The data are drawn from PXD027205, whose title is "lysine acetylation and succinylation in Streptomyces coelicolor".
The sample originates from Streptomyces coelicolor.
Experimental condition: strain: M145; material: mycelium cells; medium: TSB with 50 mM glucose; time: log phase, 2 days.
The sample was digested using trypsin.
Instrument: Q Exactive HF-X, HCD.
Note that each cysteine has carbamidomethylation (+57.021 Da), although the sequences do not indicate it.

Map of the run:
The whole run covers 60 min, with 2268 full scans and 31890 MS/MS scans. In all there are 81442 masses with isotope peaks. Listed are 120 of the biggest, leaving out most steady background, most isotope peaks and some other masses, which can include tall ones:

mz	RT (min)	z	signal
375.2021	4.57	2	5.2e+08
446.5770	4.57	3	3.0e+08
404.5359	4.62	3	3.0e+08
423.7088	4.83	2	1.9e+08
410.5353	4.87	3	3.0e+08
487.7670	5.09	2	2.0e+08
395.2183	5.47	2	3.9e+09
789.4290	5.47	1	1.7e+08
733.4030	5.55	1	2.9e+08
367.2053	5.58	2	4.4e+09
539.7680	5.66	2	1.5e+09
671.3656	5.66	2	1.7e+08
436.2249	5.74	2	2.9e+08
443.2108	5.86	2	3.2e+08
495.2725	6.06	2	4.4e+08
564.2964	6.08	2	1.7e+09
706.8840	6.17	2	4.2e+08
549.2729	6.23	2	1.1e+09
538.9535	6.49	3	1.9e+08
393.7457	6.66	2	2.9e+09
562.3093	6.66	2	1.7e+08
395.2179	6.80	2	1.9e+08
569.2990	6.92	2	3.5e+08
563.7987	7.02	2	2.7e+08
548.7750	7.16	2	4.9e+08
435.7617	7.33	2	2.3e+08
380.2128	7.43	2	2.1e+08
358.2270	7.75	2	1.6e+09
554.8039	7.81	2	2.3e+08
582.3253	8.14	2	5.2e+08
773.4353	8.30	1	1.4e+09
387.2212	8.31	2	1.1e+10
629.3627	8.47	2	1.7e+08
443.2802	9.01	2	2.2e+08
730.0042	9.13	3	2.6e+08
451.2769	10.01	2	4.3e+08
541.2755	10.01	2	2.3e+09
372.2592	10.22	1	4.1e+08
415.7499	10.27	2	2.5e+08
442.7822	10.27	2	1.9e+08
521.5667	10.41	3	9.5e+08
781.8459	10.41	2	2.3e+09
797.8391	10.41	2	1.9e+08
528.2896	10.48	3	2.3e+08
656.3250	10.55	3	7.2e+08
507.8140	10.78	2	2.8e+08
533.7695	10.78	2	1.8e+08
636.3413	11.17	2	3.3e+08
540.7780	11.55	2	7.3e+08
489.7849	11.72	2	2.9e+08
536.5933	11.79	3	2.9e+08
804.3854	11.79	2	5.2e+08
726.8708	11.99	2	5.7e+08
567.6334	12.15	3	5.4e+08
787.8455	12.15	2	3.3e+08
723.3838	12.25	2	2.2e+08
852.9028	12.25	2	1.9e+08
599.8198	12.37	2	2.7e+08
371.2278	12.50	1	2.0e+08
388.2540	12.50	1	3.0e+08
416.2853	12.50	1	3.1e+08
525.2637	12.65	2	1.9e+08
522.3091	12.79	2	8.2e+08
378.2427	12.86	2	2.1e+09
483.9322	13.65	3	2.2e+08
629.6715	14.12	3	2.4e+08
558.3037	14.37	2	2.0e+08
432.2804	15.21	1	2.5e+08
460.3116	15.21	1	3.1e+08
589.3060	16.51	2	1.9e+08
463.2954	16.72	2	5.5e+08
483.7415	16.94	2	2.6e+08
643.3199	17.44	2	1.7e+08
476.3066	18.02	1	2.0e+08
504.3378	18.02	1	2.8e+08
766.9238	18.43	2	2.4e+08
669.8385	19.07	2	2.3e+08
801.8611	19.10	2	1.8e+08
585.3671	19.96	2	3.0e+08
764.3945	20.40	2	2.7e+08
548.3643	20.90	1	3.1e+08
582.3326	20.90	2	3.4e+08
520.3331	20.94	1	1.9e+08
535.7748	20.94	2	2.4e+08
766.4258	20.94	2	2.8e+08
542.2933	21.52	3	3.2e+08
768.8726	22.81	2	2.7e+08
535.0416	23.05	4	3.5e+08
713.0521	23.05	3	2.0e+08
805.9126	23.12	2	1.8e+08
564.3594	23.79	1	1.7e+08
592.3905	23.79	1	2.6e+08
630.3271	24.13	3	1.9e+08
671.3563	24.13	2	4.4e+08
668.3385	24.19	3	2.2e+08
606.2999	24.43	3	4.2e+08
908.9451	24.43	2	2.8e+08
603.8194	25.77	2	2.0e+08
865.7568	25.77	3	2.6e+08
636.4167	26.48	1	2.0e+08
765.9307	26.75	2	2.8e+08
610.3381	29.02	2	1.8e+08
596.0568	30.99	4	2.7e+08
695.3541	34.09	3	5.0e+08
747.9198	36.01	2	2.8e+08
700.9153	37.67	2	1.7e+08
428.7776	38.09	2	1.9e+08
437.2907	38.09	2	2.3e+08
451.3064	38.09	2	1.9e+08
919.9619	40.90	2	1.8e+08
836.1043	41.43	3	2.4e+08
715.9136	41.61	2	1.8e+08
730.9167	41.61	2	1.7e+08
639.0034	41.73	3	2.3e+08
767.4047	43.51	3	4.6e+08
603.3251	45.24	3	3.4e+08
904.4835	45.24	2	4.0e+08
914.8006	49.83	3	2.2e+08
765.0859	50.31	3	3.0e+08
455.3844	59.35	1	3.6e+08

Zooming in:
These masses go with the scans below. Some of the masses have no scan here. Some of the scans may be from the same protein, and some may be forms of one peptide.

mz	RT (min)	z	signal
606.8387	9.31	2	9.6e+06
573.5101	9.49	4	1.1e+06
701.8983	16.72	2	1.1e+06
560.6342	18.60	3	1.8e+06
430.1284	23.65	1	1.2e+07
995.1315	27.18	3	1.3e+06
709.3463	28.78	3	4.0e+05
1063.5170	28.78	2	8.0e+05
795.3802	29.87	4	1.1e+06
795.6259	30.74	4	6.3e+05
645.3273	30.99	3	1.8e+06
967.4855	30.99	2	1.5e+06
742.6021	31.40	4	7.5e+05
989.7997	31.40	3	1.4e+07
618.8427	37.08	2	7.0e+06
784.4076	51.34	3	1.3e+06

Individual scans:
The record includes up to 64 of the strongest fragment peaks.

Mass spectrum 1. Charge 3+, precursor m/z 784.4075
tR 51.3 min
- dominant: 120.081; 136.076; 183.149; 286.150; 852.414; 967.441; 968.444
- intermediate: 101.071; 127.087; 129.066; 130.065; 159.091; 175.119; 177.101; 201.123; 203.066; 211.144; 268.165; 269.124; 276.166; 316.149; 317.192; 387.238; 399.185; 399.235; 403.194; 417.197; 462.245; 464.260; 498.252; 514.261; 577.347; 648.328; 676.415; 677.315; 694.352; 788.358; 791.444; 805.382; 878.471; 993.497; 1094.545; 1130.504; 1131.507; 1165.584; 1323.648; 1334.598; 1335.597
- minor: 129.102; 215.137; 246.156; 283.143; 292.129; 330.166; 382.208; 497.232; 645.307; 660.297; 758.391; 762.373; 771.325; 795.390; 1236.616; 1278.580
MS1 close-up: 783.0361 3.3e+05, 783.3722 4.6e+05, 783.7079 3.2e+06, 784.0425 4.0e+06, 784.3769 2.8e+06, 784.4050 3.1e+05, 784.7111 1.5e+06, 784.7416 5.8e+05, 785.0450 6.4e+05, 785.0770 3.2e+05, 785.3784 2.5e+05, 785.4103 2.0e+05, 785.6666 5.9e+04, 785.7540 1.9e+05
Fragment ions: 175.12 y1 +R | 246.16 y2 +A | 317.19 y3 +A | 464.26 y4 +F | 577.35 y5 +L | 676.42 y6 +V | 791.44 y7 +D | 878.47 y8 +S | 993.50 y9 +D | 1094.55 y10 +T | 1165.58 y11 +A | 1236.62 y12 +A | 1323.65 y13 +S | 203.07 b2 +SD | 316.15 b3 +I | 417.20 b4 +T | 645.31 b6 +VE | 758.39 b7 +L | 399.19 b4-H2O | 498.25 b5-H2O | 330.17 internal-DIT | 120.08 imm F
Peptide candidates:
* SDITVELVK[Acetyl]SAATDSDVLFAAR as its M+1 isotope - 0.99
Protein: Flavin-dependent thymidylate synthase (thyX, O86840)

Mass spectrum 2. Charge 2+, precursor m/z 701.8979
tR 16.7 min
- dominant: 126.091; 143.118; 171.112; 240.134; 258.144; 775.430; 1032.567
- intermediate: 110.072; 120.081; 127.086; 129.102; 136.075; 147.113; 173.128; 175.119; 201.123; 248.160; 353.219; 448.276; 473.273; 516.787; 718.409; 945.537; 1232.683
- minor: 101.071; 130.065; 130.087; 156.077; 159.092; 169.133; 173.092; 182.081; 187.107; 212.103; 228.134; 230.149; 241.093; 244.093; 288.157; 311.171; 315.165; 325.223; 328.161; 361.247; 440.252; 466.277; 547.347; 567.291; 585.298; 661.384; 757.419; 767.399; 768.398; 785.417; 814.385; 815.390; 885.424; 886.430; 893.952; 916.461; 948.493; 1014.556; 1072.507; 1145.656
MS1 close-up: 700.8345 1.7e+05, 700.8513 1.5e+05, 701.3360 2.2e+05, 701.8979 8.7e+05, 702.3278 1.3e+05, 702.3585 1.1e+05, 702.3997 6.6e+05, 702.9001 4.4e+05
Fragment ions: 147.11 y1 +K | 248.16 y2 +T | 361.25 y3 +L | 448.28 y4 +S | 547.35 y5 +V | 661.38 y6 +N | 718.41 y7 +G | 775.43 y8 +G | 945.54 y9 +K[Acetyl] | 473.27 y9(2+) | 1032.57 y10 +S | 516.79 y10(2+) | 1145.66 y11 +L | 1232.68 y12 +S | 171.11 b2 +AV | 258.14 b3 +S | 129.10 y1-H2O | 130.09 y1-NH3 | 757.42 y8-H2O | 1014.56 y10-H2O | 240.13 b3-H2O | 353.22 b4-H2O | 440.25 b5-H2O | 143.12 a2 | 230.15 a3 | 173.13 internal-SL-CO | 187.11 internal-VS | 201.12 internal-SL | 228.13 internal-K[Acetyl]G | 288.16 internal-SLS | 315.17 internal-SK[Acetyl]G | 328.16 internal-GGNV | 126.09 imm K(ac)-NH3
Peptide candidates:
* AVSLSK[Acetyl]GGNVSLTK - 0.99
Protein: Tellurium resistance protein (SCO4277, Q9KXW4)

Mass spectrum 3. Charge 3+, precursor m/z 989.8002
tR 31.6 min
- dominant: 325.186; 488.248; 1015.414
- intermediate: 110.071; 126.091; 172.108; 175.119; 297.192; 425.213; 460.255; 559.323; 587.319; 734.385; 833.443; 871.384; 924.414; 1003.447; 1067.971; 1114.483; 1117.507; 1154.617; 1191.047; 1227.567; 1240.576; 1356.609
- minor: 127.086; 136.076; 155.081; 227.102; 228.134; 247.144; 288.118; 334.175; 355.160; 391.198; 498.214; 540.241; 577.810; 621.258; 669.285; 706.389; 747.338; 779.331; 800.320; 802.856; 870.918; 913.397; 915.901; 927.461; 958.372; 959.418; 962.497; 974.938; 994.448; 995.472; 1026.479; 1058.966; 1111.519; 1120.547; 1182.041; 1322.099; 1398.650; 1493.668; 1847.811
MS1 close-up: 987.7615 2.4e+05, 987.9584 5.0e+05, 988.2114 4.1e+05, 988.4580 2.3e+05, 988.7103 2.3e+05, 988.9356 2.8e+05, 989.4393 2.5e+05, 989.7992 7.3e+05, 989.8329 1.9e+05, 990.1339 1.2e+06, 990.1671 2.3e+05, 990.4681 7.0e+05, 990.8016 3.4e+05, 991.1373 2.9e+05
Fragment ions: 175.12 y1 +R | 425.21 y3 +SY | 540.24 y4 +D | 669.29 y5 +E | 800.32 y6 +M | 1015.41 y9 +GSA | 1114.48 y10 +V | 1227.57 y11 +L | 1356.61 y12 +E | 1493.67 y13 +H | 747.34 y13(2+) | 1847.81 y16 +PEQ | 924.41 y16(2+) | 974.94 y17(2+) +T | 1003.45 y18(2+) +G | 1067.97 y19(2+) +E | 1117.51 y20(2+) +V | 1191.05 y21(2+) +F | 1240.58 y22(2+) +V | 1322.10 y23(2+) +Y | 155.08 b2 +PG | 325.19 b3 +K[Acetyl] | 488.25 b4 +Y | 587.32 b5 +V | 734.39 b6 +F | 962.50 b8 +VE | 870.92 b15(2+) | 927.46 b16(2+) +L | 802.86 y14-NH3(2+) | 915.90 y16-NH3(2+) | 994.45 y18-H2O(2+) | 1058.97 y19-H2O(2+) | 1182.04 y21-H2O(2+) | 1398.65 y24-NH3(2+) | 127.09 a2 | 297.19 a3 | 460.26 a4 | 559.32 a5 | 706.39 a6 | 227.10 internal-PE | 228.13 internal-GK[Acetyl] | 247.14 internal-VF | 288.12 internal-EGT | 334.18 internal-K[Acetyl]Y | 355.16 internal-PEQ | 391.20 internal-GK[Acetyl]Y | 621.26 internal-PEQHE | 110.07 imm H | 126.09 imm K(ac)-NH3 | 136.08 imm Y
Peptide candidates:
* PGK[Acetyl]YVFVEGTPEQHELVGSAMEDSYR - 0.99
Protein: Flavin-dependent thymidylate synthase (thyX, O86840)

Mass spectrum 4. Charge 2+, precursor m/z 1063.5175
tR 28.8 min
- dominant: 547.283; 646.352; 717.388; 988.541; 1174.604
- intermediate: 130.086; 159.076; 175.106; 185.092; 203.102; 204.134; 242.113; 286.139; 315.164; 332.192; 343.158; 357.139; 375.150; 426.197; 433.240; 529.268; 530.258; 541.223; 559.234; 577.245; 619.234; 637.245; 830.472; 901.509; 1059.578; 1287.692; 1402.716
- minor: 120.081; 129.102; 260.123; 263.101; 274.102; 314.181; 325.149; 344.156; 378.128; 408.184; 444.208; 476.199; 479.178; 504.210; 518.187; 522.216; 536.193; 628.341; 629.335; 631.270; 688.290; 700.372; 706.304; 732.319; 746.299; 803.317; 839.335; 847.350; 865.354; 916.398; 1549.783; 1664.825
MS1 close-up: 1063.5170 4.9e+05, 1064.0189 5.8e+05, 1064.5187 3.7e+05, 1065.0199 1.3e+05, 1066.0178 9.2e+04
Fragment ions: 204.13 y2 +GK | 332.19 y3 +Q | 433.24 y4 +T | 547.28 y5 +N | 646.35 y6 +V | 717.39 y7 +A | 830.47 y8 +I | 901.51 y9 +A | 988.54 y10 +S | 1059.58 y11 +A | 1174.60 y12 +D | 1287.69 y13 +L | 1402.72 y14 +D | 1549.78 y15 +F | 203.10 b2 +TT | 577.25 b6 | 839.34 b8 +FD | 129.10 y1-H2O | 130.09 y1-NH3 | 314.18 y3-H2O | 315.16 y3-NH3 | 529.27 y5-H2O | 530.26 y5-NH3 | 628.34 y6-H2O | 185.09 b2-H2O | 286.14 b3-H2O | 343.16 b4-H2O | 444.21 b5-H2O | 559.23 b6-H2O | 706.30 b7-H2O | 175.11 a2 | 159.08 internal-TG | 242.11 internal-TTG-H2O | 260.12 internal-TTG | 263.10 internal-DF | 274.10 internal-GTD | 344.16 internal-NTQ | 375.15 internal-TGTD | 378.13 internal-DFD | 479.18 internal-TDFD | 120.08 imm F
Peptide candidates:
* TTTGTDFDLDASAIAVNTQGK - 0.99
Protein: Tellurium resistance protein (SCO4277, Q9KXW4)

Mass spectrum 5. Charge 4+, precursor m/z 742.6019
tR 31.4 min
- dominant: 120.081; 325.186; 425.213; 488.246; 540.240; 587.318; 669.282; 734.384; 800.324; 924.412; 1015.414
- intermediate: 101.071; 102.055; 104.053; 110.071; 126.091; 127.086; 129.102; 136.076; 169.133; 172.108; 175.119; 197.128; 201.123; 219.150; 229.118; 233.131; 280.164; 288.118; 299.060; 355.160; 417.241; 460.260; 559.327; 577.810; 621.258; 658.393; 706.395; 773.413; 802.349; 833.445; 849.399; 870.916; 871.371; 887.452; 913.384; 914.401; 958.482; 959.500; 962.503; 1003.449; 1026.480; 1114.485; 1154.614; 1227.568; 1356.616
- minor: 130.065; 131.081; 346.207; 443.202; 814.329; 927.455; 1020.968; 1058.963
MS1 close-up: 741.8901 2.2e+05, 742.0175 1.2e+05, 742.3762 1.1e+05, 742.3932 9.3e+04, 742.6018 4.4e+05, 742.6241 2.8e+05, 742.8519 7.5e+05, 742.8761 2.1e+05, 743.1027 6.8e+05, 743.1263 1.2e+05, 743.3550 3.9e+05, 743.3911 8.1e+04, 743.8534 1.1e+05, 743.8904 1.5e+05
The same neutral mass as scan 3, at another charge and at about the same time. The peaks in common include scan 3's y5, y6, y9, y10, y11, y12, y16(2+) and y18(2+).
Fragment ions: 175.12 y1 +R | 425.21 y3 +SY | 540.24 y4 +D | 669.28 y5 +E | 800.32 y6 +M | 1015.41 y9 +GSA | 1114.49 y10 +V | 1227.57 y11 +L | 1356.62 y12 +E | 924.41 y16(2+) | 1003.45 y18(2+) +GT | 325.19 b3 +PGK[Acetyl] | 488.25 b4 +Y | 587.32 b5 +V | 734.38 b6 +F | 962.50 b8 +VE | 870.92 b15(2+) | 927.46 b16(2+) +L | 1058.96 y19-H2O(2+) | 127.09 a2 | 559.33 a5 | 706.40 a6 | 201.12 internal-VE-CO | 229.12 internal-VE | 288.12 internal-EGT | 355.16 internal-PEQ | 621.26 internal-PEQHE | 101.07 imm Q | 102.06 imm E | 104.05 imm M | 110.07 imm H | 120.08 imm F | 126.09 imm K(ac)-NH3 | 136.08 imm Y
Peptide candidates:
* PGK[Acetyl]YVFVEGTPEQHELVGSAMEDSYR - 0.99
Protein: Flavin-dependent thymidylate synthase (thyX, O86840)

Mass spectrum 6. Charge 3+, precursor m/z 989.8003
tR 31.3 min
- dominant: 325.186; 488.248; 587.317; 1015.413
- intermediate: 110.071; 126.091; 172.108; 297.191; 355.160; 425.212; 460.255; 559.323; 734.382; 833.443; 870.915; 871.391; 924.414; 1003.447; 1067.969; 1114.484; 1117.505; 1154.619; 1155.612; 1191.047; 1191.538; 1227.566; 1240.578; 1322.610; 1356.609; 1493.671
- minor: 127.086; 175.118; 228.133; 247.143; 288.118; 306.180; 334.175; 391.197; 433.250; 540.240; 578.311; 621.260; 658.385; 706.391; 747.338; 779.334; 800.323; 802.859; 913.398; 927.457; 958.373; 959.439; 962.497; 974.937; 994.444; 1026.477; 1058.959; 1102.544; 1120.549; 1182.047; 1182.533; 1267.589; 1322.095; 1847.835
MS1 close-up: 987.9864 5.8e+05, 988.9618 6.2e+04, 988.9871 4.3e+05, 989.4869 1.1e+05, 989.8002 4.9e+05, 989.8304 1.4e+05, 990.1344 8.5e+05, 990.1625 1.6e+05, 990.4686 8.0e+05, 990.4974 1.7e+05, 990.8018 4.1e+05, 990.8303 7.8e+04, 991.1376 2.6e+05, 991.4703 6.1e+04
The same precursor as scan 3 and at about the same time. Shared peaks include that scan's y16(2+), y17(2+), y18(2+), y19(2+), y20(2+), y21(2+), y22(2+) and y23(2+).
Fragment ions: 175.12 y1 +R | 425.21 y3 +SY | 540.24 y4 +D | 800.32 y6 +ME | 1015.41 y9 +GSA | 1114.48 y10 +V | 1227.57 y11 +L | 1356.61 y12 +E | 1493.67 y13 +H | 747.34 y13(2+) | 1847.84 y16 +PEQ | 924.41 y16(2+) | 974.94 y17(2+) +T | 1003.45 y18(2+) +G | 1067.97 y19(2+) +E | 1117.51 y20(2+) +V | 1191.05 y21(2+) +F | 1240.58 y22(2+) +V | 1322.10 y23(2+) +Y | 325.19 b3 +PGK[Acetyl] | 488.25 b4 +Y | 587.32 b5 +V | 734.38 b6 +F | 962.50 b8 +VE | 870.92 b15(2+) | 927.46 b16(2+) +L | 802.86 y14-NH3(2+) | 994.44 y18-H2O(2+) | 1058.96 y19-H2O(2+) | 1182.53 y21-NH3(2+) | 1102.54 b10-H2O | 127.09 a2 | 297.19 a3 | 460.26 a4 | 559.32 a5 | 706.39 a6 | 228.13 internal-GK[Acetyl] | 247.14 internal-VF | 288.12 internal-EGT | 306.18 internal-K[Acetyl]Y-CO | 334.18 internal-K[Acetyl]Y | 355.16 internal-PEQ | 391.20 internal-GK[Acetyl]Y | 621.26 internal-PEQHE | 110.07 imm H | 126.09 imm K(ac)-NH3
Peptide candidates:
* PGK[Acetyl]YVFVEGTPEQHELVGSAMEDSYR - 0.99
Protein: Flavin-dependent thymidylate synthase (thyX, O86840)

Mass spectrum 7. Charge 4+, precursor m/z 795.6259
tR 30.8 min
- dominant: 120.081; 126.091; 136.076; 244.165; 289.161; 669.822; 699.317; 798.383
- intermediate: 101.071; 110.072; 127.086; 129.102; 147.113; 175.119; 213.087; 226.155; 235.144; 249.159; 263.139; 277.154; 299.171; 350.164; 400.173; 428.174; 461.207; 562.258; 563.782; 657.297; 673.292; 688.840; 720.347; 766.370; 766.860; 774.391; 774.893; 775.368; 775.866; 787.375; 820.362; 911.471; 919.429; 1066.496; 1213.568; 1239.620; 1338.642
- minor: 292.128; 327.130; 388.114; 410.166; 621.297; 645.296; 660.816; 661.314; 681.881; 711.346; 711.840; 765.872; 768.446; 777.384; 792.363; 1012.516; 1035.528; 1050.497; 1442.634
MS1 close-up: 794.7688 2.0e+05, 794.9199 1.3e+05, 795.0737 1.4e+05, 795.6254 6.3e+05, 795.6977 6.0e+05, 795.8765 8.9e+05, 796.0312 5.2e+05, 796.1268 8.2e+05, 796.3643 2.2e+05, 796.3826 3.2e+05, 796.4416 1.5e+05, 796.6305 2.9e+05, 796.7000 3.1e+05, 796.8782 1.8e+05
Fragment ions: 175.12 y1 +R | 289.16 y2 +N | 461.21 y4 +GD | 562.26 y5 +T | 699.32 y6 +H | 350.16 y6(2+) | 798.38 y7 +V | 911.47 y8 +I | 1012.52 y9 +T | 563.78 y10(2+) +N | 621.30 y11(2+) +D | 1338.64 y12 +P | 669.82 y12(2+) | 720.35 y13(2+) +T | 787.38 y20(3+) | 263.14 b2 +VY | 673.29 b6 | 820.36 b7 +F | 919.43 b8 +V | 1066.50 b9 +F | 1213.57 b10 +F | 1442.63 b12 +NN[Deamidated] | 660.82 y12-H2O(2+) | 661.31 y12-NH3(2+) | 711.35 y13-H2O(2+) | 711.84 y13-NH3(2+) | 775.37 y14-H2O(2+) | 775.87 y14-NH3(2+) | 235.14 a2 | 645.30 a6 | 792.36 a7 | 213.09 internal-PD | 299.17 internal-K[Acetyl]Q | 327.13 internal-PDN | 428.17 internal-TPDN | 101.07 imm Q | 110.07 imm H | 120.08 imm F | 126.09 imm K(ac)-NH3 | 136.08 imm Y
Peptide candidates:
* VYSDAHFVFFNN[Deamidated]K[Acetyl]QTPDNTIVHTGDNR - 0.50
* VYSDAHFVFFN[Deamidated]NK[Acetyl]QTPDNTIVHTGDNR - 0.35
* none of these - 0.15
Protein: Tellurium resistance protein (SCO4277, Q9KXW4)

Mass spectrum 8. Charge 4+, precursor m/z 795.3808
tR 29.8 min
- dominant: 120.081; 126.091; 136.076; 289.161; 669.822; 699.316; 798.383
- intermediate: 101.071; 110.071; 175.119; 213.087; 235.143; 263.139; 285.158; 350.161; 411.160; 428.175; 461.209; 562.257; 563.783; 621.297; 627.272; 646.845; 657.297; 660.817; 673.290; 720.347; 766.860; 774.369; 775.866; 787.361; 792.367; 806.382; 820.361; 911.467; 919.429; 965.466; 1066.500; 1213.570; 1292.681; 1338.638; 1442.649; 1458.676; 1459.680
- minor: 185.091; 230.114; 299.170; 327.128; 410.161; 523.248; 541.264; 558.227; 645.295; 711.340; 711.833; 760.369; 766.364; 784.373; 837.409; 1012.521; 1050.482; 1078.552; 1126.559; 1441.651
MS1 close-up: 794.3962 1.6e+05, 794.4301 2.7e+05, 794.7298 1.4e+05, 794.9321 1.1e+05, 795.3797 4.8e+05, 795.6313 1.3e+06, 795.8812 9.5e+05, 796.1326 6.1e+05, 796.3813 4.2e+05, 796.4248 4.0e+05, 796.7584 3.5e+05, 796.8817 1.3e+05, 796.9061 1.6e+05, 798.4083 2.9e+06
Fragment ions: 175.12 y1 +R | 289.16 y2 +N | 461.21 y4 +GD | 562.26 y5 +T | 699.32 y6 +H | 350.16 y6(2+) | 798.38 y7 +V | 911.47 y8 +I | 1012.52 y9 +T | 1126.56 y10 +N | 563.78 y10(2+) | 621.30 y11(2+) +D | 1338.64 y12 +P | 669.82 y12(2+) | 720.35 y13(2+) +T | 784.37 y14(2+) +Q | 523.25 y14(3+) | 1458.68 y25(2+) | 263.14 b2 +VY | 673.29 b6 | 820.36 b7 +F | 919.43 b8 +V | 1066.50 b9 +F | 1213.57 b10 +F | 1441.65 b12 +NN | 806.38 b13(2+) +K[Acetyl] | 660.82 y12-H2O(2+) | 711.34 y13-H2O(2+) | 711.83 y13-NH3(2+) | 775.87 y14-NH3(2+) | 235.14 a2 | 645.30 a6 | 792.37 a7 | 185.09 internal-PD-CO | 213.09 internal-PD | 230.11 internal-QT | 285.16 internal-NK[Acetyl] | 299.17 internal-K[Acetyl]Q | 327.13 internal-PDN | 411.16 internal-SDAH | 428.18 internal-TPDN | 541.26 internal-PDNTI | 101.07 imm Q | 110.07 imm H | 120.08 imm F | 126.09 imm K(ac)-NH3 | 136.08 imm Y | 1442.65 b12 isotope
Peptide candidates:
* VYSDAHFVFFNNK[Acetyl]QTPDNTIVHTGDNR - 0.99
Protein: Tellurium resistance protein (SCO4277, Q9KXW4)

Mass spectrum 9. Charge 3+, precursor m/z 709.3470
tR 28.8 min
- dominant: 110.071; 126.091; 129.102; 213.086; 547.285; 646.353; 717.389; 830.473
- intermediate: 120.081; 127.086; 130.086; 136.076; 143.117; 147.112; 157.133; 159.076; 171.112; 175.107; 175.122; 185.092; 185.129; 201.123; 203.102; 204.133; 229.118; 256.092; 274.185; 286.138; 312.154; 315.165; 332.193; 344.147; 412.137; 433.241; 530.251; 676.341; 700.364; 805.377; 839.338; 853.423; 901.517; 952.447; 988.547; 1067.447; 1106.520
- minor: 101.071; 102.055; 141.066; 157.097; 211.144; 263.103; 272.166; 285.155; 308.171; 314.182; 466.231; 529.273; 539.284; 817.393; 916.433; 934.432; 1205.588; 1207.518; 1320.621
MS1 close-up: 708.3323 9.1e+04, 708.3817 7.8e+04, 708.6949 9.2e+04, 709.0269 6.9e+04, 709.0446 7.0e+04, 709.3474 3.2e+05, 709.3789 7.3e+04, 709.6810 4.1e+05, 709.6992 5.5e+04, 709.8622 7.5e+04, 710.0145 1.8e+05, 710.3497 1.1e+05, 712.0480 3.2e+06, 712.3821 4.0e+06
The same neutral mass as scan 4, in a different charge state and at about the same time. Shared peaks include scan 4's y3, y4, y5, y6, y7, y8, y9 and y10.
Fragment ions: 147.11 y1 +K | 204.13 y2 +G | 332.19 y3 +Q | 433.24 y4 +T | 547.29 y5 +N | 646.35 y6 +V | 717.39 y7 +A | 830.47 y8 +I | 901.52 y9 +A | 988.55 y10 +S | 203.10 b2 +TT | 839.34 b8 | 1067.45 b10 +LD | 129.10 y1-H2O | 130.09 y1-NH3 | 314.18 y3-H2O | 315.17 y3-NH3 | 529.27 y5-H2O | 530.25 y5-NH3 | 700.36 y7-NH3 | 185.09 b2-H2O | 286.14 b3-H2O | 1207.52 b12-H2O | 175.11 a2 | 141.07 internal-TG-H2O | 143.12 internal-AV-CO | 157.13 internal-AI-CO | 159.08 internal-TG | 171.11 internal-AV | 185.13 internal-AI | 201.12 internal-DL-CO | 229.12 internal-DL | 263.10 internal-DF | 285.16 internal-AVN | 344.15 internal-DLD | 101.07 imm Q | 120.08 imm F
Peptide candidates:
* TTTGTDFDLDASAIAVNTQGK - 0.99
Protein: Tellurium resistance protein (SCO4277, Q9KXW4)

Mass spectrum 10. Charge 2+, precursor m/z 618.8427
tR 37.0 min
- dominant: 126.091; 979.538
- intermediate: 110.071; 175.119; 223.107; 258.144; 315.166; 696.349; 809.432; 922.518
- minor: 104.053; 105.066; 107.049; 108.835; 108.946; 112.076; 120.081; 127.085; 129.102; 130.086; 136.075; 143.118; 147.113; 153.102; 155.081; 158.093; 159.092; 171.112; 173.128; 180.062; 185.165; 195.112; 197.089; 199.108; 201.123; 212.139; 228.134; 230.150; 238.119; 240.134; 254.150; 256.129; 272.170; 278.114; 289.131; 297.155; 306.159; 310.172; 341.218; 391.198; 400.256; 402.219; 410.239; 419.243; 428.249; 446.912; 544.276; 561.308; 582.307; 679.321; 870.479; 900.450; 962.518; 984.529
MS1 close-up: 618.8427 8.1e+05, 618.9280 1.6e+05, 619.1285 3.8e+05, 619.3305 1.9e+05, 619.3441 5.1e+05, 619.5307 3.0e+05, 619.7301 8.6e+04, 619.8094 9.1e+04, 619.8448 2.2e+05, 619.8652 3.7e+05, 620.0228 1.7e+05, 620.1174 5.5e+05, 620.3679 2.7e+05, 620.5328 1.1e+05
Fragment ions: 175.12 y1 +R | 306.16 y2 +M | 419.24 y3 +L | 582.31 y4 +Y | 696.35 y5 +N | 809.43 y6 +I | 922.52 y7 +L | 979.54 y8 +G | 258.14 b2 +SK[Acetyl] | 315.17 b3 +G | 428.25 b4 +L | 158.09 y1-NH3 | 289.13 y2-NH3 | 402.22 y3-NH3 | 679.32 y5-NH3 | 962.52 y8-NH3 | 240.13 b2-H2O | 297.16 b3-H2O | 410.24 b4-H2O | 230.15 a2 | 400.26 a4 | 171.11 internal-GL | 228.13 internal-K[Acetyl]G | 278.11 internal-NY | 341.22 internal-K[Acetyl]GL | 391.20 internal-INY | 104.05 imm M | 126.09 imm K(ac)-NH3 | 136.08 imm Y | 143.12 imm K(ac)
Peptide candidates:
* SK[Acetyl]GLINYLMR - 0.99
Protein: Flavin-dependent thymidylate synthase (thyX, O86840)

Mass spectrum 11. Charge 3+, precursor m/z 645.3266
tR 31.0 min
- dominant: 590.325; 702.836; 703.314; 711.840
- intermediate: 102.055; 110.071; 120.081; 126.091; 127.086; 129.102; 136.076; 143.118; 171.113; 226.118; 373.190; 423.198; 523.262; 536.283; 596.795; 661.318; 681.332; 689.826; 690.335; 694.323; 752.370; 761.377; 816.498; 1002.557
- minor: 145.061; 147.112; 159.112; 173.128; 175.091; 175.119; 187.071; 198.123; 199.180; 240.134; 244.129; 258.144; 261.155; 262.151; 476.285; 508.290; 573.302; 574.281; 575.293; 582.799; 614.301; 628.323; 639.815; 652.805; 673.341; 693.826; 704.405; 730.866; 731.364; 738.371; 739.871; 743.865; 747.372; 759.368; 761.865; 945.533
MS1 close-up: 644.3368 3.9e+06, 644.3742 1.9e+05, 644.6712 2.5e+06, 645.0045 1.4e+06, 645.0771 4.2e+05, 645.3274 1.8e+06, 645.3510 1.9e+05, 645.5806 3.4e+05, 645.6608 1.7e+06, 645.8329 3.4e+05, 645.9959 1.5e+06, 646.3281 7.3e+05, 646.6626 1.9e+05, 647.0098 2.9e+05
Fragment ions: 175.12 y1 +R | 262.15 y2 +S | 476.29 y4 +TL | 590.33 y5 +N | 816.50 y7 +LI | 945.53 y8 +E | 1002.56 y9 +G | 373.19 b3 +AMK[Acetyl] | 573.30 y5-NH3 | 614.30 b6-H2O | 175.09 a2 | 102.06 imm E | 126.09 imm K(ac)-NH3 | 143.12 imm K(ac)
Peptide candidates:
* AMK[Acetyl]SATDNAGELINTLSR - 0.90
Protein: ATP synthase gamma chain (atpG, Q9K4D4)

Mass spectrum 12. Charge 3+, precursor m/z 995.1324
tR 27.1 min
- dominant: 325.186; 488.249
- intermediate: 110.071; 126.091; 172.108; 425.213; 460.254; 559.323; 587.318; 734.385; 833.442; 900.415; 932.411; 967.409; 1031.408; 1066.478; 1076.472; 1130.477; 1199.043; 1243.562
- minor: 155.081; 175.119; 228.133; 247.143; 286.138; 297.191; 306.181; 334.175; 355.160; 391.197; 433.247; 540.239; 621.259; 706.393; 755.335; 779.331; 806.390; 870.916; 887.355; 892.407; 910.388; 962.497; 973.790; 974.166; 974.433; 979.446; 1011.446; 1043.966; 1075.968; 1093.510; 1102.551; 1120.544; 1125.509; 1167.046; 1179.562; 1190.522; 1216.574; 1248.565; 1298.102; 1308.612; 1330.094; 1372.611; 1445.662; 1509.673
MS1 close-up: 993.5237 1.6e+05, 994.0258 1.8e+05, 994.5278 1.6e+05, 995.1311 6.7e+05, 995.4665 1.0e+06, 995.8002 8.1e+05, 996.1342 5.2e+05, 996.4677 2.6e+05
Against scan 6, the neutral mass is about 16.00 Da heavier. Recurring here: scan 6's b4, b5, b6, b8, b15(2+), y1, y3 and y4. Shifted by that mass: scan 6's y9 to 1031.41, y10 to 1130.48, y11 to 1243.56, y12 to 1372.61, y13 to 1509.67.
Fragment ions: 175.12 y1 +R | 425.21 y3 +SY | 540.24 y4 +D | 887.36 y7 +AM[Oxidation]E | 1031.41 y9 +GS | 1130.48 y10 +V | 1243.56 y11 +L | 1372.61 y12 +E | 1509.67 y13 +H | 755.34 y13(2+) | 932.41 y16(2+) +PEQ | 1011.45 y18(2+) +GT | 1075.97 y19(2+) +E | 1125.51 y20(2+) +V | 1199.04 y21(2+) +F | 1248.57 y22(2+) +V | 1330.09 y23(2+) +Y | 155.08 b2 +PG | 325.19 b3 +K[Acetyl] | 488.25 b4 +Y | 587.32 b5 +V | 734.39 b6 +F | 962.50 b8 +VE | 806.39 b14(2+) | 870.92 b15(2+) +E | 910.39 y8-CH4SO | 967.41 y9-CH4SO | 1066.48 y10-CH4SO | 1179.56 y11-CH4SO | 1308.61 y12-CH4SO | 1445.66 y13-CH4SO | 900.42 y16-CH4SO(2+) | 979.45 y18-CH4SO(2+) | 1043.97 y19-CH4SO(2+) | 1190.52 y21-NH3(2+) | 1216.57 y22-CH4SO(2+) | 1298.10 y23-CH4SO(2+) | 1102.55 b10-H2O | 297.19 a3 | 460.25 a4 | 559.32 a5 | 706.39 a6 | 973.79 prec-CH4SO(3+) | 228.13 internal-GK[Acetyl] | 247.14 internal-VF | 286.14 internal-VEG | 306.18 internal-K[Acetyl]Y-CO | 334.18 internal-K[Acetyl]Y | 355.16 internal-PEQ | 391.20 internal-GK[Acetyl]Y | 433.25 internal-K[Acetyl]YV | 621.26 internal-PEQHE | 110.07 imm H | 126.09 imm K(ac)-NH3 | 1076.47 y19(2+) isotope
Peptide candidates:
* PGK[Acetyl]YVFVEGTPEQHELVGSAM[Oxidation]EDSYR - 0.99
Protein: Flavin-dependent thymidylate synthase (thyX, O86840)

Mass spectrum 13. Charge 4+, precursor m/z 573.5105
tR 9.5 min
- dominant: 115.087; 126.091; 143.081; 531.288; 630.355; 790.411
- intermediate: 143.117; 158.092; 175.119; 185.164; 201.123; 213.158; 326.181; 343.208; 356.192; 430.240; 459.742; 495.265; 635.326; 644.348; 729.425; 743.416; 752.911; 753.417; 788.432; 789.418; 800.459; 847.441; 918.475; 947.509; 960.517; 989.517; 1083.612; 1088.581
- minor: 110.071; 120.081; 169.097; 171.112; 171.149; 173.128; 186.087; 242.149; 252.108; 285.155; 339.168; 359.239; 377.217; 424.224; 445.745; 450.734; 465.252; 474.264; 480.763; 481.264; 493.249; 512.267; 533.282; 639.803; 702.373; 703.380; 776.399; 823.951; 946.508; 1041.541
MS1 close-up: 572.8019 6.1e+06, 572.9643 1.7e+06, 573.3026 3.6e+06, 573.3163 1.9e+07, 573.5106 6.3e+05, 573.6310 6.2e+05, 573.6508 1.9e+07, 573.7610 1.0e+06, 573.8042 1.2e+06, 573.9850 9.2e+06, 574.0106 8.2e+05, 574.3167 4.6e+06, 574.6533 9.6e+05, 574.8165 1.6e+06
Fragment ions: -
Peptide candidates: unknown

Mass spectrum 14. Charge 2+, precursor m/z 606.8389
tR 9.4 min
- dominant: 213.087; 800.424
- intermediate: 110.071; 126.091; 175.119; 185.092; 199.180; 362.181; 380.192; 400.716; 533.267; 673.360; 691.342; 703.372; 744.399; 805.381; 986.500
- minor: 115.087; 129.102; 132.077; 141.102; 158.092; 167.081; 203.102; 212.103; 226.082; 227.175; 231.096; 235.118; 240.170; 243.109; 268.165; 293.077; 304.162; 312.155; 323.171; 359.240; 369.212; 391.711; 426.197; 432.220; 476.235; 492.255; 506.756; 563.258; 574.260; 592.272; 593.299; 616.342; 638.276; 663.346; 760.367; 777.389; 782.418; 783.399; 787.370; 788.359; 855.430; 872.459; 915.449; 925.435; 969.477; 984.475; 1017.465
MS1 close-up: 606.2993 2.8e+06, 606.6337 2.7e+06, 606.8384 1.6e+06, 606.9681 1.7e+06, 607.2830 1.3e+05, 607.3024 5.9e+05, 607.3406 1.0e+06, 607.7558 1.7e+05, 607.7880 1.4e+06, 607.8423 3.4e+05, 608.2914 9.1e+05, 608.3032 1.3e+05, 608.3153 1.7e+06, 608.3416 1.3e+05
Fragment ions: 175.12 y1 +R | 359.24 y3 +IA | 616.34 y6 +GAE | 673.36 y7 +G | 744.40 y8 +A | 872.46 y9 +Q | 986.50 y10 +N | 227.18 b2 +IL | 158.09 y1-NH3 | 855.43 y9-NH3 | 969.48 y10-NH3 | 199.18 a2
Peptide candidates:
* ILNQAGGAEIAR - 0.99
Protein: Tellurium resistance protein (SCO4277, Q9KXW4)

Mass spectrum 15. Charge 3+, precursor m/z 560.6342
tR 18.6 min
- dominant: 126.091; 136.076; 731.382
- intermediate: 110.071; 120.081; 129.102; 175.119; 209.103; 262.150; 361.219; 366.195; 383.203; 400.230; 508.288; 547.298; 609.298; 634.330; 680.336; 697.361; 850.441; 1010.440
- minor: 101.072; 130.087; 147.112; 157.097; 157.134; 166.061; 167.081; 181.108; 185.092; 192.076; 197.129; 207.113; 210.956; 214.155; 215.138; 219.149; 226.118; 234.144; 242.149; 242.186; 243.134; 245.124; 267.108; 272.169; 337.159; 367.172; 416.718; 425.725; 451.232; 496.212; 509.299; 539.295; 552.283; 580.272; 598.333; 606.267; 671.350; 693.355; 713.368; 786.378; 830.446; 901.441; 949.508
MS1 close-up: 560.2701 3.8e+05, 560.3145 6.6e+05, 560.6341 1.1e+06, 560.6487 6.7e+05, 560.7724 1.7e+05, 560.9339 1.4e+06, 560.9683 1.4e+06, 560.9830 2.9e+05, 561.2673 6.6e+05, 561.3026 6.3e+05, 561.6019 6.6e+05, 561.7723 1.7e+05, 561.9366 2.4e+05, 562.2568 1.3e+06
Fragment ions: 175.12 y1 +R | 400.23 y3 +PQ | 547.30 y4 +F | 634.33 y5 +S | 731.38 y6 +P | 366.20 y6(2+) | 830.45 y7 +V | 367.17 b3 +TQH | 496.21 b4 +E | 609.30 b5 +L | 680.34 b6 +A | 850.44 b7 +K[Acetyl] | 425.73 b7(2+) | 949.51 b8 +V | 383.20 y3-NH3 | 713.37 y6-H2O | 416.72 b7-H2O(2+) | 157.10 internal-PS-CO | 167.08 internal-PS-H2O | 185.09 internal-PS | 197.13 internal-VP | 214.16 internal-AK[Acetyl]-CO | 215.14 internal-EL-CO | 226.12 internal-PQ | 242.15 internal-AK[Acetyl] | 243.13 internal-EL | 267.11 internal-HE | 451.23 internal-HELA | 101.07 imm Q | 110.07 imm H | 120.08 imm F | 126.09 imm K(ac)-NH3
Peptide candidates:
* TQHELAK[Acetyl]VPSFPQR - 0.99
Protein: Flavin-dependent thymidylate synthase (thyX, O86840)

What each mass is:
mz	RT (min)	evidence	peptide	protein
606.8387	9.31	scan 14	ILNQAGGAEIAR	Tellurium resistance protein (Q9KXW4)
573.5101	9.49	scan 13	unknown	-
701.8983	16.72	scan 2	AVSLSK[Acetyl]GGNVSLTK	Tellurium resistance protein (Q9KXW4)
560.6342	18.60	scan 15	TQHELAK[Acetyl]VPSFPQR	thyX
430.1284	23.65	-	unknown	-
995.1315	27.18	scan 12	PGK[Acetyl]YVFVEGTPEQHELVGSAM[Oxidation]EDSYR	thyX
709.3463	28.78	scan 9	TTTGTDFDLDASAIAVNTQGK	Tellurium resistance protein (Q9KXW4)
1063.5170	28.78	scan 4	TTTGTDFDLDASAIAVNTQGK	Tellurium resistance protein (Q9KXW4)
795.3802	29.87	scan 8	VYSDAHFVFFNNK[Acetyl]QTPDNTIVHTGDNR	Tellurium resistance protein (Q9KXW4)
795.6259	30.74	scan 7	VYSDAHFVFFNN[Deamidated]K[Acetyl]QTPDNTIVHTGDNR (uncertain)	Tellurium resistance protein (Q9KXW4)
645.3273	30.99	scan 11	AMK[Acetyl]SATDNAGELINTLSR	atpG
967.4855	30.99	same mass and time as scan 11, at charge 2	AMK[Acetyl]SATDNAGELINTLSR	atpG
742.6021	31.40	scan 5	PGK[Acetyl]YVFVEGTPEQHELVGSAMEDSYR	thyX
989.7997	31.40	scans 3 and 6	PGK[Acetyl]YVFVEGTPEQHELVGSAMEDSYR	thyX
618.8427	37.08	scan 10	SK[Acetyl]GLINYLMR	thyX
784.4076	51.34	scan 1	SDITVELVK[Acetyl]SAATDSDVLFAAR as its M+1 isotope	thyX

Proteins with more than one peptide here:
- Scans 1, 3, 5, 6, 10, 12 and 15: 4 peptides of Flavin-dependent thymidylate synthase (thyX, O86840). These scans cover residues 15-36, 55-64, 128-153 and 201-214 of its 246 residues.
- Scans 2, 4, 7, 8, 9 and 14: 4 peptides of Tellurium resistance protein (SCO4277, Q9KXW4). These scans cover residues 2-15, 33-80 and 131-142 of its 191 residues.